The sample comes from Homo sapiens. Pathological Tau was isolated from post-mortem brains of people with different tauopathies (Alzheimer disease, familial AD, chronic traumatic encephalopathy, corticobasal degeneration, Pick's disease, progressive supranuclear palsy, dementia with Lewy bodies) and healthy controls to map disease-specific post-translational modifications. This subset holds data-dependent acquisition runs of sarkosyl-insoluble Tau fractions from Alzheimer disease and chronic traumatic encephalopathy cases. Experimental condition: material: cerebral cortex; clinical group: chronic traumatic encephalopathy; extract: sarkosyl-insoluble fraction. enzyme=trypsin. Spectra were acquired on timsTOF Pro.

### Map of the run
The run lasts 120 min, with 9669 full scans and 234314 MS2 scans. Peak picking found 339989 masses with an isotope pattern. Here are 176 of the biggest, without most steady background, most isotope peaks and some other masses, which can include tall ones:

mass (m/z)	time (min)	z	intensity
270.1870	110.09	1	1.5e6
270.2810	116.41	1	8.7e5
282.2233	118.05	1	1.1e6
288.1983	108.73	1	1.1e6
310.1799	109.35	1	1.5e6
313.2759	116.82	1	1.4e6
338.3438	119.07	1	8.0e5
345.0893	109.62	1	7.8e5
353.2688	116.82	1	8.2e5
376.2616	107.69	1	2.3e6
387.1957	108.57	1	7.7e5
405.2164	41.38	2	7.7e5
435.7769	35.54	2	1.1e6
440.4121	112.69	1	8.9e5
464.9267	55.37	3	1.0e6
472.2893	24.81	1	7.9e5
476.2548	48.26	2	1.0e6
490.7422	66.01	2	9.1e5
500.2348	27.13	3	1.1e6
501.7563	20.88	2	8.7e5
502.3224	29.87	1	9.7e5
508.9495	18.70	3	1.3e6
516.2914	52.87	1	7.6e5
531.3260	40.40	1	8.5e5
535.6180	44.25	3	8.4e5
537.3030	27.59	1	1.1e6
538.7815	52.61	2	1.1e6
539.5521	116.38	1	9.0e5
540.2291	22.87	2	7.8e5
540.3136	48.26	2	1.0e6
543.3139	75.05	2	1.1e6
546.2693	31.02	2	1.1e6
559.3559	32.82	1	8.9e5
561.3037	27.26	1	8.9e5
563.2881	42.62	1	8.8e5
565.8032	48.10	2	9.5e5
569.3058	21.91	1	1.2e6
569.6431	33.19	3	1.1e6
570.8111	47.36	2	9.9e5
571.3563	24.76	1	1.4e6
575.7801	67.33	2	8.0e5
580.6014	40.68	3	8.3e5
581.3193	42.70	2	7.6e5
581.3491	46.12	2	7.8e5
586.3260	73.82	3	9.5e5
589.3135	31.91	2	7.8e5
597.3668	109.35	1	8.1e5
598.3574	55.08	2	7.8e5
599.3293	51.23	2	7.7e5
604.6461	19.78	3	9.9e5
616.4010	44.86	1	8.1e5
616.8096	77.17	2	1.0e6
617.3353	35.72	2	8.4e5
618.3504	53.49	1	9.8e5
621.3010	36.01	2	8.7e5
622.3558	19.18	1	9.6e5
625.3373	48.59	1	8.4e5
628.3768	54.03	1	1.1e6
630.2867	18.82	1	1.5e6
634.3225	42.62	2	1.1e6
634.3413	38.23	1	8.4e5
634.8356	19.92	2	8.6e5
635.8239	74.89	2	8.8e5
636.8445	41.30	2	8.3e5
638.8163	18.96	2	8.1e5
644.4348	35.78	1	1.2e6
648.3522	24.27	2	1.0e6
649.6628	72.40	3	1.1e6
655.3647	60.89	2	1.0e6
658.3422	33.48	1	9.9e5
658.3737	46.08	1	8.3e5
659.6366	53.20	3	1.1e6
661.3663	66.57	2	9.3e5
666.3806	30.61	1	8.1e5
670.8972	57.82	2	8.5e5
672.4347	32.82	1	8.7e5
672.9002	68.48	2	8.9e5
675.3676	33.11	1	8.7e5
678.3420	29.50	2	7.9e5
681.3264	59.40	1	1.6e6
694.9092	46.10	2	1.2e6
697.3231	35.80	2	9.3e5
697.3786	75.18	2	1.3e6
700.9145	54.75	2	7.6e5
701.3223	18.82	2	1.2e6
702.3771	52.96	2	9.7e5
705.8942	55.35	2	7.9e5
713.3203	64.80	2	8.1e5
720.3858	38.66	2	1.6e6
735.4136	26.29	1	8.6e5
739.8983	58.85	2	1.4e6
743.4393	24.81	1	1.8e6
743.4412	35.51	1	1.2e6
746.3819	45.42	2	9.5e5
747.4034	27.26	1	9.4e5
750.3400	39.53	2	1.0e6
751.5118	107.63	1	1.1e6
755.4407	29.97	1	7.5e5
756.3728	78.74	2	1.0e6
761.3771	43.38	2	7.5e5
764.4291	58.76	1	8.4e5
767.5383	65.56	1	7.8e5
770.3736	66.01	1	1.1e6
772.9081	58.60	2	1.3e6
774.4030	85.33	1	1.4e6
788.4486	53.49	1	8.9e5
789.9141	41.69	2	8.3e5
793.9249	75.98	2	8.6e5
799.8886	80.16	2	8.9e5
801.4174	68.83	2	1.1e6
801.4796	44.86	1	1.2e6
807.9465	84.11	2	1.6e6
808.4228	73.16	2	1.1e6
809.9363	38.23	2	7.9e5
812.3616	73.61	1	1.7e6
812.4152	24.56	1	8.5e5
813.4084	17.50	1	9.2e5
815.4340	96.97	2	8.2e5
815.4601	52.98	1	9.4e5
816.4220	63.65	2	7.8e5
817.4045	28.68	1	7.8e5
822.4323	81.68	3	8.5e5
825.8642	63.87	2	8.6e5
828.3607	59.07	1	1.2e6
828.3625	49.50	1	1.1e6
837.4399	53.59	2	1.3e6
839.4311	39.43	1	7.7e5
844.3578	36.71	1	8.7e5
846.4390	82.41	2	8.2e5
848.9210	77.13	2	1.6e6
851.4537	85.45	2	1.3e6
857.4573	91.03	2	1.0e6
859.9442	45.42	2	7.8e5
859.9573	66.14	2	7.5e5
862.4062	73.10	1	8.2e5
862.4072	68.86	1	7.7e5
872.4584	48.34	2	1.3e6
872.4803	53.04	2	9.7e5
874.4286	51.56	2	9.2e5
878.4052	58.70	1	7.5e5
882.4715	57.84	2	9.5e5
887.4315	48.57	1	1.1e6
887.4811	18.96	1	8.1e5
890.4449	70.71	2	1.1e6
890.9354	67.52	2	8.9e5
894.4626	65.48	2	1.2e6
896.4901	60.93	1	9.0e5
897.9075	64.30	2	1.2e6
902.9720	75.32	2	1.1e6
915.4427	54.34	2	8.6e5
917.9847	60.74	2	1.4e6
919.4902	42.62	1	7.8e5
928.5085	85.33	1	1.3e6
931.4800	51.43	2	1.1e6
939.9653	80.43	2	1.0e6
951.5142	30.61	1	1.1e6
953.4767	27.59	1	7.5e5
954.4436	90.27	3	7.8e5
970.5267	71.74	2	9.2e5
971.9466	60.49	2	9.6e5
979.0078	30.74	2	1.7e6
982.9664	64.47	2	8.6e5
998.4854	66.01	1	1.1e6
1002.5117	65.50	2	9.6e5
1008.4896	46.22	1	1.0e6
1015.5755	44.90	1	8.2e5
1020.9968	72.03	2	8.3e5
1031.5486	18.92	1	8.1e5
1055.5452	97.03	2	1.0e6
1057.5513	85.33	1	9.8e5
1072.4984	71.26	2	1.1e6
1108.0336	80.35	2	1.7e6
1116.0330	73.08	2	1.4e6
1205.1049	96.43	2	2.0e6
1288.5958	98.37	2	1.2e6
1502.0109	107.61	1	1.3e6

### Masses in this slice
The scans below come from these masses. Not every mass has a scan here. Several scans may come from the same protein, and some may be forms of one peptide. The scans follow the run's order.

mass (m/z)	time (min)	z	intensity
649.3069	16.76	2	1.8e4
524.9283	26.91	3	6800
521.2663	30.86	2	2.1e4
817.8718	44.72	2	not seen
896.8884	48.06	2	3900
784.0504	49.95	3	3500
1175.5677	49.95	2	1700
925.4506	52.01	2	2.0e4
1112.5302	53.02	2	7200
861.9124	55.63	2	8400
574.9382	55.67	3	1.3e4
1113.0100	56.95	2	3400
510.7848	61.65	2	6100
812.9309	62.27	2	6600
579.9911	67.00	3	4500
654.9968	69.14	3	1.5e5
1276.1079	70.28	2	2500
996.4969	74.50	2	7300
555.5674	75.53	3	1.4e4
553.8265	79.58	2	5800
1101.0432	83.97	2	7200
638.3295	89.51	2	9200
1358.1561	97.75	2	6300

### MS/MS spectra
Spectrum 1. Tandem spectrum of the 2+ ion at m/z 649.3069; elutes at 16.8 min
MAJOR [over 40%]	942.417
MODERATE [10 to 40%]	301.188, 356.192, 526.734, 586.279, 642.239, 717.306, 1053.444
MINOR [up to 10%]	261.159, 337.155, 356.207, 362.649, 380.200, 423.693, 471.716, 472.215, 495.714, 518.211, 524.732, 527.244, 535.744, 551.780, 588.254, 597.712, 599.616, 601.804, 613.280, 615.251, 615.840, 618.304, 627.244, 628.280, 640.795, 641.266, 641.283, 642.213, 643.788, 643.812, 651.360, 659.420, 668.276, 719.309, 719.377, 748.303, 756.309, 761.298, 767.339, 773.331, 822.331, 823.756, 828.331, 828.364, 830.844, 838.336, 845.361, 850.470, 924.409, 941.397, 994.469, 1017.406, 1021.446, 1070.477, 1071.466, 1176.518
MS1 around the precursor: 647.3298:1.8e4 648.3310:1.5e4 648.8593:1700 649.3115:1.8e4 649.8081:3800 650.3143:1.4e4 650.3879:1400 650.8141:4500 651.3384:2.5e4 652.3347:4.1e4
Candidates: {"NLQPQGDEDPGK": "90%"}
Source protein: TBC1 domain family member 9B (TBC1D9B, Q66K14)
Peak identities: 301.188 y3 +PGK, 717.306 y7, 845.361 y8 +Q, 942.417 y9 +P, 471.716 y9^2, 1070.477 y10 +Q, 535.744 y10^2, 356.192 b3 +NLQ, 527.244 y5-18, 828.331 y8-17, 924.409 y9-18, 1053.444 y10-17, 526.734 y10-18^2, 640.795 precursor-17^2, 642.239 internal PQGDED, 472.215 y9^2+i

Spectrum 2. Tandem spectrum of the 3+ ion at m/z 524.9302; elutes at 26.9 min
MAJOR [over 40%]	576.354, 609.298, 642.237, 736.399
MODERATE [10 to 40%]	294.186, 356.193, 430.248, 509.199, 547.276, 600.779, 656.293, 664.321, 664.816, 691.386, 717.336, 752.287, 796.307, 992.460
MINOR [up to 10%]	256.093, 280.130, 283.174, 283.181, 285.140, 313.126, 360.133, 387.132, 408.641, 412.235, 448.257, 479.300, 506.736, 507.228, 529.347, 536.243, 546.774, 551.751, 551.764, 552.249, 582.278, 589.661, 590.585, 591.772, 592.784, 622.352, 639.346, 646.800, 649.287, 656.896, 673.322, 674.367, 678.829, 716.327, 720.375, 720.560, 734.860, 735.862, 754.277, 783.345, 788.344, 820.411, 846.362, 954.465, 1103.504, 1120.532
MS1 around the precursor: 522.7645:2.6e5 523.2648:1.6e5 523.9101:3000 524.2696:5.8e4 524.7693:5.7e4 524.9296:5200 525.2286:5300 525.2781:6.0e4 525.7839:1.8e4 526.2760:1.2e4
Relative to scan 1, the neutral mass is about 275.17 Da heavier. Shared peaks include scan 1's b3. Moved by the same mass, divided by the ion's charge: scan 1's y3 to 576.354 (y5 here), y7 to 992.460 (y9 here), y8 to 1120.532 (y10 here), y9^2 to 609.298 (y11^2 here), y10^2 to 673.322 (y12^2 here).
Candidates: {"NLQPQGDEDPGKFK": "99%"}
Source protein: TBC1 domain family member 9B (TBC1D9B, Q66K14)
Peak identities: 294.186 y2 +FK, 479.300 y4 +GK, 576.354 y5 +P, 691.386 y6 +D, 820.411 y7 +E, 992.460 y9 +GD, 1120.532 y10 +Q, 609.298 y11^2 +P, 673.322 y12^2 +Q, 356.193 b3 +NLQ, 1103.504 y10-17, 551.764 y10-18^2, 552.249 y10-17^2, 600.779 y11-17^2, 664.321 y12-18^2, 664.816 y12-17^2, 430.248 internal PGKF, 642.237 internal PQGDED

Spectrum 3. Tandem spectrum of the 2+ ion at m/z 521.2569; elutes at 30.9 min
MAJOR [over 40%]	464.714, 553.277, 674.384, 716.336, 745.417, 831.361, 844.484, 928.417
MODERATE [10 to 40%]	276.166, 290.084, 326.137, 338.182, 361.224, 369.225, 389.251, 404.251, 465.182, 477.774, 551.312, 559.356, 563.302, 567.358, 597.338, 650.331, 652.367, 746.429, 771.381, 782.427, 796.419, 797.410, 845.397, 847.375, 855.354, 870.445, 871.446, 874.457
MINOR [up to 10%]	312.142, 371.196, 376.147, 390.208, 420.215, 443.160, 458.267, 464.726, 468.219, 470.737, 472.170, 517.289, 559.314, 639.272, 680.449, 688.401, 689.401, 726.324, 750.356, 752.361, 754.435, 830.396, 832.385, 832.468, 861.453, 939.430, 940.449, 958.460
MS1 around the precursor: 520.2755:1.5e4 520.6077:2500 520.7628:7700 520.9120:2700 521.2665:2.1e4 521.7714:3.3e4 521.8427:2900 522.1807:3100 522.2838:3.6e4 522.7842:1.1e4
Candidates: {"LPDYYNTR": "99%"}
Source protein: TBC1 domain family member 9B (TBC1D9B, Q66K14) (or a close relative)
Peak identities: 276.166 y2 +TR, 390.208 y3 +N, 553.277 y4 +Y, 716.336 y5 +Y, 831.361 y6 +D, 928.417 y7 +P, 464.714 y7^2

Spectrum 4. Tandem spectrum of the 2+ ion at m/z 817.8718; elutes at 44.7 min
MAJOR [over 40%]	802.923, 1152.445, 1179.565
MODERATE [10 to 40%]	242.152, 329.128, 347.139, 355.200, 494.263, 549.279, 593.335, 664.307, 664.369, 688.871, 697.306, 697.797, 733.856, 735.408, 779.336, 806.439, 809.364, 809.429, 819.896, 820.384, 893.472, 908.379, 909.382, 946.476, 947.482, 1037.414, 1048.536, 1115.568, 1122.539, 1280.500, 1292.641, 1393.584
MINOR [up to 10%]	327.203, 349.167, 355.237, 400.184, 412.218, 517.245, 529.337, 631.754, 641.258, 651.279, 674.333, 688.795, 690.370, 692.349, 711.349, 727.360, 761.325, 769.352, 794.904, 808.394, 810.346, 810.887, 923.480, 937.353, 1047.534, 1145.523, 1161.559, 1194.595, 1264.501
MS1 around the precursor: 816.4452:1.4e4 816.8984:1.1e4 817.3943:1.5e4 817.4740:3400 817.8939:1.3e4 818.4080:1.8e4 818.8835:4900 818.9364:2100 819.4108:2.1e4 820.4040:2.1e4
Candidates: {"LQLQDEEDDSLC(+71.04)R": "99%"}
Source protein: E3 ubiquitin-protein ligase RNF34 (RNF34, Q969K3)
Peak identities: 349.167 y2 +C(+71.04)R, 549.279 y4 +SL, 664.307 y5 +D, 779.336 y6 +D, 908.379 y7 +E, 1037.414 y8 +E, 1152.445 y9 +D, 1280.500 y10 +Q, 1393.584 y11 +L, 697.306 y11^2, 761.325 y12^2 +Q, 242.152 b2 +LQ, 355.237 b3 +L, 727.360 b6 +QDE, 631.754 y10-18^2, 688.795 y11-17^2, 809.364 precursor-17^2, 909.382 y7+i

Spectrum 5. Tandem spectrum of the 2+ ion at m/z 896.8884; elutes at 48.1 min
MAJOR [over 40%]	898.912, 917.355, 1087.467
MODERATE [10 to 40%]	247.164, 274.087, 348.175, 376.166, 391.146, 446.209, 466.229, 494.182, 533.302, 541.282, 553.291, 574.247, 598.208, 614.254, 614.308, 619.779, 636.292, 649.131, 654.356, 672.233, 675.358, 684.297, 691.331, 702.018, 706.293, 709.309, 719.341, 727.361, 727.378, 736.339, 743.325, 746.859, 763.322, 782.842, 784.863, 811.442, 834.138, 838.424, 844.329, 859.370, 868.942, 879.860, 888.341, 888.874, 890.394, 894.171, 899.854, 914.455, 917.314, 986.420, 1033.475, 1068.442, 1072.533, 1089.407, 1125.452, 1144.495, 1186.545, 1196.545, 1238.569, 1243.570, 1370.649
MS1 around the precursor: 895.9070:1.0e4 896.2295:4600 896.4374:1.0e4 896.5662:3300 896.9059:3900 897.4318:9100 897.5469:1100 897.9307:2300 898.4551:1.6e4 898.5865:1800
Candidates: {"NNFC(+71.04)GVGIC(+71.04)YGSM(+15.99)NR": "99%"}
Source protein: E3 ubiquitin/ISG15 ligase TRIM25 (TRIM25, Q14258)
Peak identities: 743.325 y6, 917.355 y7 +C(+71.04), 1087.467 y9 +GI, 1186.545 y10 +V, 1243.570 y11 +G, 709.309 y12^2 +C(+71.04), 782.842 y13^2 +F, 376.166 b3 +NNF, 706.293 b6 +C(+71.04)GV, 763.322 b7 +G, 859.370 b8-17

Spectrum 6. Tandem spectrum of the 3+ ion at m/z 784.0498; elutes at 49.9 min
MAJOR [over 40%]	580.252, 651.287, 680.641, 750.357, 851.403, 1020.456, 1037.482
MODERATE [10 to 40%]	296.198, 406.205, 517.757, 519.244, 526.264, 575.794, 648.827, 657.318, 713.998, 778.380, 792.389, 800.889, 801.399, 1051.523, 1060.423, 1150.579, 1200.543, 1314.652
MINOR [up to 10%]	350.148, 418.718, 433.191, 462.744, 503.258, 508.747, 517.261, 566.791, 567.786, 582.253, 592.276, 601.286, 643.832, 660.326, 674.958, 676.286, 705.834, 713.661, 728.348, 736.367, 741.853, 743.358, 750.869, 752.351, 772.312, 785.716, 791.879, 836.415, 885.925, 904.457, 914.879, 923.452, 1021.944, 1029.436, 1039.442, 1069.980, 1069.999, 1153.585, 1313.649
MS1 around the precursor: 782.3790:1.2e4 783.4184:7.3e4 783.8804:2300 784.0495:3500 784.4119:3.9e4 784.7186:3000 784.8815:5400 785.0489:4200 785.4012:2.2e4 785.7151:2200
Candidates: {"ILHQTQDSQVYWTVAC(+71.04)GSSR": "99%"}
Source protein: TBC1 domain family member 9B (TBC1D9B, Q66K14)
Peak identities: 406.205 y4, 580.252 y5 +C(+71.04), 651.287 y6 +A, 750.357 y7 +V, 851.403 y8 +T, 1037.482 y9 +W, 519.244 y9^2, 1200.543 y10 +Y, 836.415 b7, 418.718 b7^2, 923.452 b8 +S, 1051.523 b9 +Q, 526.264 b9^2, 1150.579 b10 +V, 575.794 b10^2, 1313.649 b11 +Y, 657.318 b11^2, 800.889 b13^2 +WT, 1020.456 y9-17, 705.834 y12-17^2, 517.261 b9-18^2, 566.791 b10-18^2, 741.853 b12-17^2, 791.879 b13-18^2, 778.380 precursor-17^3, 350.148 internal YW

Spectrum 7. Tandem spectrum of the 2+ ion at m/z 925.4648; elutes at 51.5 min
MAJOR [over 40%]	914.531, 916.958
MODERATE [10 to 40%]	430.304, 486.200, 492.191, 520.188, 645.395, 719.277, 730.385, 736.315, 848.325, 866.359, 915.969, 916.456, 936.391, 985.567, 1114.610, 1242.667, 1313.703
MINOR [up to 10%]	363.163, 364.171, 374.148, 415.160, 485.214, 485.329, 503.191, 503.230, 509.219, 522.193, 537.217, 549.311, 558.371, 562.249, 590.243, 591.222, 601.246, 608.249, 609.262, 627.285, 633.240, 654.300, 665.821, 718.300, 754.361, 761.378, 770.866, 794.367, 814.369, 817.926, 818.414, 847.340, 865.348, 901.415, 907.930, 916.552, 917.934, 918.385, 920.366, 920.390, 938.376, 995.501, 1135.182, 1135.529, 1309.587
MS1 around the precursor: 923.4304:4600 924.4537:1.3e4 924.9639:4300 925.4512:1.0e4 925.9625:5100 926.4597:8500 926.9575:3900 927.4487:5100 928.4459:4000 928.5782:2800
Candidates: {"QSFC(+71.04)AQEAPTASQGLLK": "99%"}
Source protein: TBC1 domain family member 9B (TBC1D9B, Q66K14)
Peak identities: 430.304 y4, 558.371 y5 +Q, 645.395 y6 +S, 914.531 y9 +PTA, 985.567 y10 +A, 1114.610 y11 +E, 1242.667 y12 +Q, 1313.703 y13 +A, 817.926 y15^2 +FC(+71.04), 363.163 b3 +QSF, 537.217 b4 +C(+71.04), 608.249 b5 +A, 736.315 b6 +Q, 865.348 b7 +E, 936.391 b8 +A, 520.188 b4-17, 590.243 b5-18, 591.222 b5-17, 718.300 b6-18, 719.277 b6-17, 847.340 b7-18, 848.325 b7-17, 918.385 b8-18, 509.219 a4, 916.456 precursor-18^2, 916.958 precursor-17^2, 374.148 internal C(+71.04)AQ, 503.191 internal C(+71.04)AQE

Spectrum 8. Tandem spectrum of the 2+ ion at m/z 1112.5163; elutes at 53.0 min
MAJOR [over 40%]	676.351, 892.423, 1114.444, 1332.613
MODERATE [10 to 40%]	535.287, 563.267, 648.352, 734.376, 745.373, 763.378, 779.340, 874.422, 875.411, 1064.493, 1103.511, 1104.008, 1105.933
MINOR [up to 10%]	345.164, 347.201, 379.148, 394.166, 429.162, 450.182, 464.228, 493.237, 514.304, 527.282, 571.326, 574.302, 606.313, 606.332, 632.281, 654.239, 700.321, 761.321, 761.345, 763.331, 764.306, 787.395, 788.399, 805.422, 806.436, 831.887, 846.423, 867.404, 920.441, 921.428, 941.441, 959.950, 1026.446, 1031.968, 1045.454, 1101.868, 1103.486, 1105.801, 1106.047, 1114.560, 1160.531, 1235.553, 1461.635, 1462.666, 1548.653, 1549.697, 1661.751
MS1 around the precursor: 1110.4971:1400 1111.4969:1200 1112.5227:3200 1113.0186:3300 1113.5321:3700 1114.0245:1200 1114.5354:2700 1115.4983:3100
Candidates: {"IGC(+71.04)FALSEPGNGSDAGAASTTAR": "99%"}
Source protein: Short-chain specific acyl-CoA dehydrogenase, mitochondrial (ACADS, P16219)
Peak identities: 347.201 y3 +TAR, 535.287 y5 +ST, 606.313 y6 +A, 734.376 y8 +GA, 805.422 y9 +A, 920.441 y10 +D, 1064.493 y12 +GS, 1235.553 y14 +GN, 1332.613 y15 +P, 1461.635 y16 +E, 1661.751 y18 +LS, 345.164 b3 +IGC(+71.04), 563.267 b5 +FA, 676.351 b6 +L, 763.378 b7 +S, 892.423 b8 +E, 1160.531 b11 +PGN, 787.395 y9-18, 788.399 y9-17, 745.373 b7-18, 874.422 b8-18, 648.352 a6, 1103.511 precursor-18^2, 1104.008 precursor-17^2, 450.182 internal GC(+71.04)FA

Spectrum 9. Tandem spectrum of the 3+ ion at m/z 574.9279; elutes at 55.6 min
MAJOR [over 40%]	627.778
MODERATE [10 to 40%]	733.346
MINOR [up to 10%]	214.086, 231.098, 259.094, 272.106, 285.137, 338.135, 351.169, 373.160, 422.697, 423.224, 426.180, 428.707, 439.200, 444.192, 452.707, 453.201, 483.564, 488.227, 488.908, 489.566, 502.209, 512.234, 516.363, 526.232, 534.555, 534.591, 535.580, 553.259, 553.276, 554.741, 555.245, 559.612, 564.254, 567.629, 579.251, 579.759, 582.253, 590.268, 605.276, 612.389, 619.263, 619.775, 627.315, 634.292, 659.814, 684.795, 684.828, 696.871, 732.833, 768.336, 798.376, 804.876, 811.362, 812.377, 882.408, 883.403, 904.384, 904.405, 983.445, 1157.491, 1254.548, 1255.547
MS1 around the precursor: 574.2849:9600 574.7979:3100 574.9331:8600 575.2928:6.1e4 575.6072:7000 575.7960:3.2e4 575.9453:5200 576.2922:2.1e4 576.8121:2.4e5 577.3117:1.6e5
Candidates: {"EEPIPC(+71.04)TAHWHFGQ": "99%"}
Source protein: Ribosyldihydronicotinamide dehydrogenase [quinone] (NQO2, P16083)
Peak identities: 351.169 y3 +FGQ, 488.227 y4 +H, 811.362 y6 +HW, 882.408 y7 +A, 983.445 y8 +T, 1157.491 y9 +C(+71.04), 579.251 y9^2, 1254.548 y10 +P, 627.778 y10^2, 732.833 y12^2 +PI, 259.094 b2 +EE, 619.263 y10-17^2, 338.135 b3-18, 231.098 a2, 272.106 internal PC(+71.04), 285.137 internal HF, 444.192 internal PC(+71.04)TA, 1255.547 y10+i

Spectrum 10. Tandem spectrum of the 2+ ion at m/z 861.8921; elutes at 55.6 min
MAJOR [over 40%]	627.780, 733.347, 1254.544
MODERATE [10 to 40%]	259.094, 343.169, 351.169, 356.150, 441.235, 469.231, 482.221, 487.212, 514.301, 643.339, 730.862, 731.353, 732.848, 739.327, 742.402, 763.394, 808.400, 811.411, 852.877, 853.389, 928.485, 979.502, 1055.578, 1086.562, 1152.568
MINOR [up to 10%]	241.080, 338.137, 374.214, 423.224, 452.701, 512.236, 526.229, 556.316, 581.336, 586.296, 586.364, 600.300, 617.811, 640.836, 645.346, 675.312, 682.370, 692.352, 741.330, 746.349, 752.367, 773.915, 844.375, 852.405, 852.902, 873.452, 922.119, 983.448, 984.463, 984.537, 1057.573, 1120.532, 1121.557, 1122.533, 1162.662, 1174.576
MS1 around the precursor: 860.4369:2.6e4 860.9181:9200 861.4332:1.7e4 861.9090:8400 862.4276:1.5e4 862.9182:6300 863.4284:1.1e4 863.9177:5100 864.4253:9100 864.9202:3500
The same neutral mass as scan 9, at another charge and at about the same time. Recurring here: scan 9's b2, y3, y8, y10, y10^2 and y12^2.
Candidates: {"EEPIPC(+71.04)TAHWHFGQ": "90%"}
Source protein: Ribosyldihydronicotinamide dehydrogenase [quinone] (NQO2, P16083)
Peak identities: 351.169 y3 +FGQ, 983.448 y8, 1254.544 y10 +PC(+71.04), 627.780 y10^2, 732.848 y12^2 +PI, 259.094 b2 +EE, 356.150 b3 +P, 469.231 b4 +I, 675.312 y11-18^2, 241.080 b2-18, 338.137 b3-18, 441.235 a4, 852.877 precursor-18^2, 853.389 precursor-17^2, 733.347 y12^2+i

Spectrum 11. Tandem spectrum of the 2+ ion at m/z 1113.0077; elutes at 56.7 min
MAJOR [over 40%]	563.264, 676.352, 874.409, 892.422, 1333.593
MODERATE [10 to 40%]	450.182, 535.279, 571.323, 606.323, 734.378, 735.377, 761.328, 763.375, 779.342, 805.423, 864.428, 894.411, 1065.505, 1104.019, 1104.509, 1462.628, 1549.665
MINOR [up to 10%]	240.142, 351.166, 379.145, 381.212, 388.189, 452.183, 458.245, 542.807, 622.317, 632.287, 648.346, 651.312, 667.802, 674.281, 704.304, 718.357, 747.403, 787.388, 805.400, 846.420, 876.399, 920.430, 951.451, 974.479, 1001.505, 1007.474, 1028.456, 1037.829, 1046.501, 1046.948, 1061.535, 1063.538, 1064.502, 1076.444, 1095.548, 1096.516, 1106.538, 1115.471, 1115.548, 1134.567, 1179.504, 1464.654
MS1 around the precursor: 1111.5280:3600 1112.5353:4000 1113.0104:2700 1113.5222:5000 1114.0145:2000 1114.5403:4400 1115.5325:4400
Relative to scan 8, the neutral mass is about 0.98 Da heavier. Shared peaks include scan 8's b7, b8, y5, y6, y8, y9, y10 and y12. Moved by the same mass: that scan's y15 to 1333.593, y16 to 1462.628.
Candidates: {"IGC(+71.04)FALSEPGN(+0.98)GSDAGAASTTAR": "95%"}
Source protein: Short-chain specific acyl-CoA dehydrogenase, mitochondrial (ACADS, P16219)
Peak identities: 535.279 y5, 606.323 y6 +A, 734.378 y8 +GA, 805.423 y9 +A, 920.430 y10 +D, 1007.474 y11 +S, 1064.502 y12 +G, 1179.504 y13 +N(+0.98), 1333.593 y15 +PG, 1462.628 y16 +E, 1549.665 y17 +S, 563.264 b5, 676.352 b6 +L, 763.375 b7 +S, 892.422 b8 +E, 1046.501 b10 +PG, 874.409 b8-18, 864.428 a8, 1104.019 precursor-18^2, 1104.509 precursor-17^2, 379.145 internal GC(+71.04)F, 450.182 internal GC(+71.04)FA

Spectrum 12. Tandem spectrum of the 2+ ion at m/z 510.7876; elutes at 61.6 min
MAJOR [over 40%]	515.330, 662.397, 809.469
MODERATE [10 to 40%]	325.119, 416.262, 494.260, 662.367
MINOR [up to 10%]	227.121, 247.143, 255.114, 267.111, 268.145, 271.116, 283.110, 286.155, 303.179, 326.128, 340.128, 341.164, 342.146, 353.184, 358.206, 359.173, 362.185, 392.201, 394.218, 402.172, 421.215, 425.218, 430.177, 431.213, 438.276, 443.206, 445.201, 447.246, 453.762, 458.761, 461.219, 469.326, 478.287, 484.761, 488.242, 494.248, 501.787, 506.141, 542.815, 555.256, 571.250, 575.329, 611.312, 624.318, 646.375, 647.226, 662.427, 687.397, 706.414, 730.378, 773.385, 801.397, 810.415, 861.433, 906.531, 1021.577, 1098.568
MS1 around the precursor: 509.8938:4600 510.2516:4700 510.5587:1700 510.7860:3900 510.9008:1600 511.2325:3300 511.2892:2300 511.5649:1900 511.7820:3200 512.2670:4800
Candidates: {"NPFFVLQR": "99%"}
Source protein: TBC1 domain family member 9B (TBC1D9B, Q66K14)
Peak identities: 303.179 y2 +QR, 416.262 y3 +L, 515.330 y4 +V, 662.397 y5 +F, 809.469 y6 +F, 906.531 y7 +P, 453.762 y7^2, 359.173 b3 +NPF, 286.155 y2-17, 341.164 b3-18, 342.146 b3-17, 501.787 precursor-18^2, 247.143 internal FV

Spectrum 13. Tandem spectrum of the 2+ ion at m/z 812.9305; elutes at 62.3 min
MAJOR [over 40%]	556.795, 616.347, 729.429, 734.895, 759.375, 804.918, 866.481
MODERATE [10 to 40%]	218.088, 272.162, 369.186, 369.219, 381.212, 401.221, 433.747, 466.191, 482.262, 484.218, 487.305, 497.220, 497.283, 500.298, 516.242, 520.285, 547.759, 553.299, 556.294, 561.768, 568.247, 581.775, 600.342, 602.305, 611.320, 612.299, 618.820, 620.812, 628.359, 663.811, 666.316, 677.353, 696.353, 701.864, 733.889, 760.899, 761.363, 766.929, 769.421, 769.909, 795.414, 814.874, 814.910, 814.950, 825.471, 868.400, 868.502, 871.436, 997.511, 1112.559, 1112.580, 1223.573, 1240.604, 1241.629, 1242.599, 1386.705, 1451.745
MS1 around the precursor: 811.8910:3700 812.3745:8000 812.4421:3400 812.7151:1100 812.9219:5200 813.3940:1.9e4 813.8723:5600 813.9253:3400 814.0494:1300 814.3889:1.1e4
Candidates: {"SALLENMHIEQLAR": "99%"}
Source protein: Nuclear receptor coactivator 7 (NCOA7, Q8NI08)
Peak identities: 487.305 y4, 616.347 y5 +E, 729.429 y6 +I, 866.481 y7 +H, 433.747 y7^2, 997.511 y8 +M, 556.294 y9^2 +N, 1240.604 y10 +E, 620.812 y10^2, 677.353 y11^2 +L, 733.889 y12^2 +L, 769.421 y13^2 +A, 272.162 b3 +SAL, 759.375 b7, 1223.573 y10-17, 612.299 y10-17^2, 760.899 y13-17^2

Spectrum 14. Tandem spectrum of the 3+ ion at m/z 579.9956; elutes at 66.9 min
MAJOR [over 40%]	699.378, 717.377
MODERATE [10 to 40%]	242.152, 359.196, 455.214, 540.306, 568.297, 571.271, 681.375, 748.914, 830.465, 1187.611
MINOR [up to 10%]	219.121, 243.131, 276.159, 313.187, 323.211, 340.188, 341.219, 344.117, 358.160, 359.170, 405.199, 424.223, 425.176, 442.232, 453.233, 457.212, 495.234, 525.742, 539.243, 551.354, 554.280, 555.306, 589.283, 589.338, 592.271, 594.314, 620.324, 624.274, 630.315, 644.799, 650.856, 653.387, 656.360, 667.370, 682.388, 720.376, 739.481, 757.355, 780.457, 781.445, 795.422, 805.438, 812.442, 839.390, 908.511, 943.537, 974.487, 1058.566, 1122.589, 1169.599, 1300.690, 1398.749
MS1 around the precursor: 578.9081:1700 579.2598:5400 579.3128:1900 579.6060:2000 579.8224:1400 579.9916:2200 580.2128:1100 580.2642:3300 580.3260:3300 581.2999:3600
Candidates: {"IQVPIEDILPSKEEK": "99%"}
Source protein: Nuclear receptor coactivator 7 (NCOA7, Q8NI08)
Peak identities: 276.159 y2 +EK, 405.199 y3 +E, 620.324 y5 +SK, 717.377 y6 +P, 359.196 y6^2, 830.465 y7 +L, 943.537 y8 +I, 1058.566 y9 +D, 1187.611 y10 +E, 594.314 y10^2, 1300.690 y11 +I, 650.856 y11^2, 699.378 y12^2 +P, 748.914 y13^2 +V, 242.152 b2 +IQ, 341.219 b3 +V, 551.354 b5 +PI, 795.422 b7 +ED, 908.511 b8 +I, 812.442 y7-18, 1169.599 y10-18, 323.211 b3-18, 313.187 internal PSK, 340.188 internal PIE, 358.160 internal IED, 442.232 internal PSKE, 455.214 internal PIED, 568.297 internal PIEDI, 571.271 internal PSKEE

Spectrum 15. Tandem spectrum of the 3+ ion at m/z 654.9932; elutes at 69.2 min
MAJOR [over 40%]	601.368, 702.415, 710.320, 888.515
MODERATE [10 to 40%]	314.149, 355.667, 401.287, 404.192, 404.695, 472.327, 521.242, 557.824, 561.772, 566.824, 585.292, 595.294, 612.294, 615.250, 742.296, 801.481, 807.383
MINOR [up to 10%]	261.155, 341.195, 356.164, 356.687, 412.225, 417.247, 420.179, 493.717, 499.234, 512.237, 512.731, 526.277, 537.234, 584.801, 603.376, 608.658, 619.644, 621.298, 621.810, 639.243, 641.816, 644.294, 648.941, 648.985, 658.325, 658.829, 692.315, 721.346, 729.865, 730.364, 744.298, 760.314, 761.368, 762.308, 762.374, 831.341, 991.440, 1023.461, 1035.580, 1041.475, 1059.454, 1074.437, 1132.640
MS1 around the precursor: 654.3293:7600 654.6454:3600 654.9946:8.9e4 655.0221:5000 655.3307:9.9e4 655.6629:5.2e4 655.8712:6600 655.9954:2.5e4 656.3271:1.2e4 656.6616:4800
Candidates: {"IFITM(+15.99)M(+15.99)SESVRMMLNK": "20%", "IFITMM(+15.99)SESVRM(+15.99)MLNK": "10%", "IFITMM(+15.99)SESVRMM(+15.99)LNK": "10%", "IFITM(+15.99)MSESVRM(+15.99)MLNK": "5%", "something else": "55%"}
Same sequence; the site is what is uncertain.
Source protein: Cytochrome P450 4Z1 (CYP4Z1, Q86W10), if the peptide is right
Peak identities (best match): 261.155 b2 +IF, 648.985 precursor-18^3

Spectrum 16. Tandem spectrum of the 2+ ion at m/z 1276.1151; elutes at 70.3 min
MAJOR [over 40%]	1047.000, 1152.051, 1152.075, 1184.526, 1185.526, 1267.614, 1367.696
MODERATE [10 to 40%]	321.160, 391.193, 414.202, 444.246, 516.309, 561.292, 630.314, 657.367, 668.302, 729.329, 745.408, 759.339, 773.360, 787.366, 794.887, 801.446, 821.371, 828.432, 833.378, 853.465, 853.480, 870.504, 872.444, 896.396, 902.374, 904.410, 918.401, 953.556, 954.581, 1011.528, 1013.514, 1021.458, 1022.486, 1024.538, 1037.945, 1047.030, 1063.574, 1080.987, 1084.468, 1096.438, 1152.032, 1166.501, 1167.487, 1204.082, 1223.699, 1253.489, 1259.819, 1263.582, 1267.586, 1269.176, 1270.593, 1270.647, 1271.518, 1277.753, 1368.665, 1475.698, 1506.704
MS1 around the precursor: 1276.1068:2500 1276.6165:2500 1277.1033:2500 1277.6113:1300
Candidates: {"FTPNPEFSTYPPAATEGPNIVC(+71.04)K": "90%"}
Source protein: E3 ubiquitin-protein ligase RNF34 (RNF34, Q969K3)
Peak identities: 321.160 y2 +C(+71.04)K, 1270.647 y12, 1367.696 y13 +P, 1152.051 y21^2, 833.378 b7, 1021.458 b9 +ST, 1184.526 b10 +Y, 1013.514 y9-18, 668.302 b6-18, 1166.501 b10-18, 1167.487 b10-17, 1263.582 b11-18, 1267.586 precursor-17^2, 1185.526 b10+i

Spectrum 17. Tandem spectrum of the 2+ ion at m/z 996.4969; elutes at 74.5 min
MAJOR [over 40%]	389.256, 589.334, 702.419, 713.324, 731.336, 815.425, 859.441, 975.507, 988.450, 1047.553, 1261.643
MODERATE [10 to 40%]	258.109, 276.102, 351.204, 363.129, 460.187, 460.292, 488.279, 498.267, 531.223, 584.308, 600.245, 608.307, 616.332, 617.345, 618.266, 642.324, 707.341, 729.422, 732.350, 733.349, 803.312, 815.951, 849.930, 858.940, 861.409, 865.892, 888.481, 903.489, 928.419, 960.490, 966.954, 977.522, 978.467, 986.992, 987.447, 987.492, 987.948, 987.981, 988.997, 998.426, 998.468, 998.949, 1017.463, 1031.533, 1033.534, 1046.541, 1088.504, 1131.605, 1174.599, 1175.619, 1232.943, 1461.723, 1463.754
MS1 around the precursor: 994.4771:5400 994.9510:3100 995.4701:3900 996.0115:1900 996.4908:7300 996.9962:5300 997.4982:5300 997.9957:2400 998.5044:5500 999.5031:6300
Candidates: {"TC(+71.04)SPASLSQASADLEATLR": "99%"}
Source protein: E3 ubiquitin/ISG15 ligase TRIM25 (TRIM25, Q14258)
Peak identities: 389.256 y3 +TLR, 460.292 y4 +A, 589.334 y5 +E, 702.419 y6 +L, 888.481 y8 +AD, 975.507 y9 +S, 1046.541 y10 +A, 1174.599 y11 +Q, 1261.643 y12 +S, 815.425 y16^2, 858.940 y17^2 +S, 276.102 b2 +TC(+71.04), 363.129 b3 +S, 460.187 b4 +P, 531.223 b5 +A, 618.266 b6 +S, 731.336 b7 +L, 1017.463 b10 +SQA, 849.930 y17-18^2, 600.245 b6-18, 713.324 b7-18, 928.419 b9-18, 987.492 precursor-18^2, 987.981 precursor-17^2, 584.308 internal PASLSQ

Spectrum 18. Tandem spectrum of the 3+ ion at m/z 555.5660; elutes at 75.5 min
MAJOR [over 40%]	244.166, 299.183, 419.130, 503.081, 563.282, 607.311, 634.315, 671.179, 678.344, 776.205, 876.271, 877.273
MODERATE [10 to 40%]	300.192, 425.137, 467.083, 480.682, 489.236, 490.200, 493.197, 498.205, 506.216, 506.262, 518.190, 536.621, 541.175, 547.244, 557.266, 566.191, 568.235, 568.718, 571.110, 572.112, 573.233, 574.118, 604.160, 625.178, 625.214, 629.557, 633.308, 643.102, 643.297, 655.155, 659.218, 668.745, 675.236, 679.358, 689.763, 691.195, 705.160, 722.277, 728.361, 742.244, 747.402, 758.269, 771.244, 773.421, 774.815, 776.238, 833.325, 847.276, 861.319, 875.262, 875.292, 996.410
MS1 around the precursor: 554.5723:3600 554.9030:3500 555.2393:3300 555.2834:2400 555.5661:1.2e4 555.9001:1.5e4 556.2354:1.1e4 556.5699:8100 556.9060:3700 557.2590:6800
Candidates: no confident match

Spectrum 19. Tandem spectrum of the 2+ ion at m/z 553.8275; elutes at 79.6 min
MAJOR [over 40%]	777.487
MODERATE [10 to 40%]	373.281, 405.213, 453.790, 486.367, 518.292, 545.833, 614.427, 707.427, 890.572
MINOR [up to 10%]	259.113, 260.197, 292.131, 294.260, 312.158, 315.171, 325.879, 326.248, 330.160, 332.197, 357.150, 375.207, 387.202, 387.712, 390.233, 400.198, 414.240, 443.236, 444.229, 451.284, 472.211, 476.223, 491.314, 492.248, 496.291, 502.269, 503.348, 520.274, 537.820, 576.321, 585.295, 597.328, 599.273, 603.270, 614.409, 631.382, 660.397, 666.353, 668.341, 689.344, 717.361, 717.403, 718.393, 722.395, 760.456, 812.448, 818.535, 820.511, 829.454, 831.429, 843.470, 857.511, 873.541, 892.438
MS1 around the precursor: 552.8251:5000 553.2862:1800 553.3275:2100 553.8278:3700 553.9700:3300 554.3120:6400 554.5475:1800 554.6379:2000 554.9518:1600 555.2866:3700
Candidates: {"DTIYQILLK": "99%"}
Source protein: E3 ubiquitin/ISG15 ligase TRIM25 (TRIM25, Q14258)
Peak identities: 260.197 y2 +LK, 373.281 y3 +L, 486.367 y4 +I, 614.427 y5 +Q, 777.487 y6 +Y, 890.572 y7 +I, 760.456 y6-17, 873.541 y7-17, 312.158 b3-18, 292.131 internal YQ, 405.213 internal IYQ

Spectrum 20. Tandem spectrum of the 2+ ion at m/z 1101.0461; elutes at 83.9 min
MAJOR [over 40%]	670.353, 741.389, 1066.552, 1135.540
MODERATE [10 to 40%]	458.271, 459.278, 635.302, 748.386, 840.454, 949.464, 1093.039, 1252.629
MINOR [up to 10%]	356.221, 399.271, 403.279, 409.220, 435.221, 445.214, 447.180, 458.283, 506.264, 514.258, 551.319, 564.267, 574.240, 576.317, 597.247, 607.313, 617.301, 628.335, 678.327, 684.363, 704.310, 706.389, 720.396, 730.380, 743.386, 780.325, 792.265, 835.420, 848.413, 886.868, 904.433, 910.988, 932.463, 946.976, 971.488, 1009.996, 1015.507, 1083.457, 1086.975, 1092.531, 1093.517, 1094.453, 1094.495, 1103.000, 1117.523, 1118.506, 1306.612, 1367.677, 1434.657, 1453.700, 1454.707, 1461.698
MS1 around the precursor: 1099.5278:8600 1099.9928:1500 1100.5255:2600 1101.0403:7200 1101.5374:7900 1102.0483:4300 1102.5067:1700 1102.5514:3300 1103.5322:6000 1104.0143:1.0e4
Candidates: {"ATGYLELSNWPEVAPDPSVR": "99%"}
Source protein: AP-3 complex subunit beta-1 (AP3B1, O00203)
Peak identities: 458.271 y4, 670.353 y6 +PD, 741.389 y7 +A, 840.454 y8 +V, 1066.552 y10 +PE, 1252.629 y11 +W, 1453.700 y13 +SN, 848.413 y15^2 +EL, 506.264 b5, 635.302 b6 +E, 748.386 b7 +L, 835.420 b8 +S, 949.464 b9 +N, 1135.540 b10 +W, 730.380 b7-18, 1117.523 b10-18, 1118.506 b10-17, 720.396 a7, 1092.531 precursor-17^2, 435.221 internal TGYL, 1093.039 precursor-17^2+i, 1454.707 y13+i

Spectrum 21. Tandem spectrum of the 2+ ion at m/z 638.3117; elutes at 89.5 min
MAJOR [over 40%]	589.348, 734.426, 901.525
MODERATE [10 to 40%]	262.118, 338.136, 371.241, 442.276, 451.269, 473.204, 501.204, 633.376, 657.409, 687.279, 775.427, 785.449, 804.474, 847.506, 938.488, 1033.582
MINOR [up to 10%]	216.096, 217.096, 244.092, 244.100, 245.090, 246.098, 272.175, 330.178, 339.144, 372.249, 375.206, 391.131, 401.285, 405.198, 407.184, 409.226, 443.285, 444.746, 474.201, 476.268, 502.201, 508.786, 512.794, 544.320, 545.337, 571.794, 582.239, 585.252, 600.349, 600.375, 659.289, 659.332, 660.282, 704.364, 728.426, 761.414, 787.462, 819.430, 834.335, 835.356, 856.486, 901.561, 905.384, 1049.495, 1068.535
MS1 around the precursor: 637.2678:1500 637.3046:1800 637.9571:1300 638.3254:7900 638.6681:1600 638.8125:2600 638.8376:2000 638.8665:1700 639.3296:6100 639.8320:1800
Candidates: {"(-17.03)-QPEYWFAVPR": "99%"}
Source protein: Nuclear receptor coactivator 7 (NCOA7, Q8NI08)
Peak identities: 272.175 y2 +PR, 371.241 y3 +V, 442.276 y4 +A, 589.348 y5 +F, 775.427 y6 +W, 938.488 y7 +Y, 338.136 b3 +(-17.03)-QPE, 501.204 b4 +Y, 687.279 b5 +W, 905.384 b7 +FA, 473.204 a4

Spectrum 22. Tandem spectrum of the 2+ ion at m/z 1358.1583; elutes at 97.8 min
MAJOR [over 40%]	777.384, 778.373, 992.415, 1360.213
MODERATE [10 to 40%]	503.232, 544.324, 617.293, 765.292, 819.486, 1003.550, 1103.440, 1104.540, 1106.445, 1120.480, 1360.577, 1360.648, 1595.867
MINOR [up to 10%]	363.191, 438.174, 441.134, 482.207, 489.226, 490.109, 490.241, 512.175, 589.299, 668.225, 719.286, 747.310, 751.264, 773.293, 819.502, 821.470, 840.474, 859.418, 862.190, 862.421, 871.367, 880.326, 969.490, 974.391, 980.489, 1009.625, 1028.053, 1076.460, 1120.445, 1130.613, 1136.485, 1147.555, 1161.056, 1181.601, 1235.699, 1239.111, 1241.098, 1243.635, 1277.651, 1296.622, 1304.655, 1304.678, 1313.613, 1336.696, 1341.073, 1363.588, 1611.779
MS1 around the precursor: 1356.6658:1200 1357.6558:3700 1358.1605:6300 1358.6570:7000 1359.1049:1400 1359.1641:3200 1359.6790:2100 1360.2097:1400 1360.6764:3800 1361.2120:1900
Candidates: {"DDC(+71.04)FNVNIQPPVGELLLPVAM(+15.99)SEK": "90%"}
Source protein: AP-3 complex subunit beta-1 (AP3B1, O00203)
Peak identities: 363.191 y3 +SEK, 777.384 y7, 1003.550 y9 +LL, 1595.867 y15, 765.292 b6, 992.415 b8 +NI, 1120.480 b9 +Q, 974.391 b8-18, 1103.440 b9-17

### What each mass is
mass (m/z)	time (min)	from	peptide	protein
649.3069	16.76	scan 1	NLQPQGDEDPGK	TBC1D9B
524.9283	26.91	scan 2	NLQPQGDEDPGKFK	TBC1D9B
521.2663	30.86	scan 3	LPDYYNTR	TBC1D9B (or a close relative)
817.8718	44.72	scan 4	LQLQDEEDDSLC(+71.04)R	RNF34
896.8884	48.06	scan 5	NNFC(+71.04)GVGIC(+71.04)YGSM(+15.99)NR	TRIM25
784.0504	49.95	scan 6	ILHQTQDSQVYWTVAC(+71.04)GSSR	TBC1D9B
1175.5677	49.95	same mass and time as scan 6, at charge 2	ILHQTQDSQVYWTVAC(+71.04)GSSR	TBC1D9B
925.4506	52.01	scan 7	QSFC(+71.04)AQEAPTASQGLLK	TBC1D9B
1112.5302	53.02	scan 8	IGC(+71.04)FALSEPGNGSDAGAASTTAR	ACADS
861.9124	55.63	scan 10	EEPIPC(+71.04)TAHWHFGQ	NQO2
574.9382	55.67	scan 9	EEPIPC(+71.04)TAHWHFGQ	NQO2
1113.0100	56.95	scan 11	IGC(+71.04)FALSEPGN(+0.98)GSDAGAASTTAR	ACADS
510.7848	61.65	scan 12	NPFFVLQR	TBC1D9B
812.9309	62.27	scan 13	SALLENMHIEQLAR	NCOA7
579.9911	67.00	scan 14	IQVPIEDILPSKEEK	NCOA7
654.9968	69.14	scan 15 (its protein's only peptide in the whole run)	IFITM(+15.99)M(+15.99)SESVRMMLNK (only a guess)	CYP4Z1, if the peptide is right (rests on one peptide)
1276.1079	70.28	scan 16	FTPNPEFSTYPPAATEGPNIVC(+71.04)K	RNF34
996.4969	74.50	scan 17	TC(+71.04)SPASLSQASADLEATLR	TRIM25
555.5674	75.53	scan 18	unknown	-
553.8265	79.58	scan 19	DTIYQILLK	TRIM25
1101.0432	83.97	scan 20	ATGYLELSNWPEVAPDPSVR	AP3B1
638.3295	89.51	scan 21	(-17.03)-QPEYWFAVPR	NCOA7
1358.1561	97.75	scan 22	DDC(+71.04)FNVNIQPPVGELLLPVAM(+15.99)SEK	AP3B1

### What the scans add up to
- Scans 1, 2, 3, 6, 7 and 12: 6 peptides of TBC1 domain family member 9B (TBC1D9B, Q66K14). These scans cover residues 21-28, 61-80, 125-138, 441-457 and 624-631 of its 1250 residues. 1 of the peptides could also come from a close relative.
- Scans 4 and 16: 2 peptides of E3 ubiquitin-protein ligase RNF34 (RNF34, Q969K3). These scans cover residues 41-63 and 314-326 of its 372 residues.
- Scans 5, 17 and 19: 3 peptides of E3 ubiquitin/ISG15 ligase TRIM25 (TRIM25, Q14258). These scans cover residues 185-203, 275-283 and 521-535 of its 630 residues.
- Scans 13, 14 and 21: 3 peptides of Nuclear receptor coactivator 7 (NCOA7, Q8NI08). These scans cover residues 637-651, 688-697 and 780-793 of its 942 residues.
- Scans 20 and 22: 2 peptides of AP-3 complex subunit beta-1 (AP3B1, O00203). These scans cover residues 630-649 and 968-991 of its 1094 residues.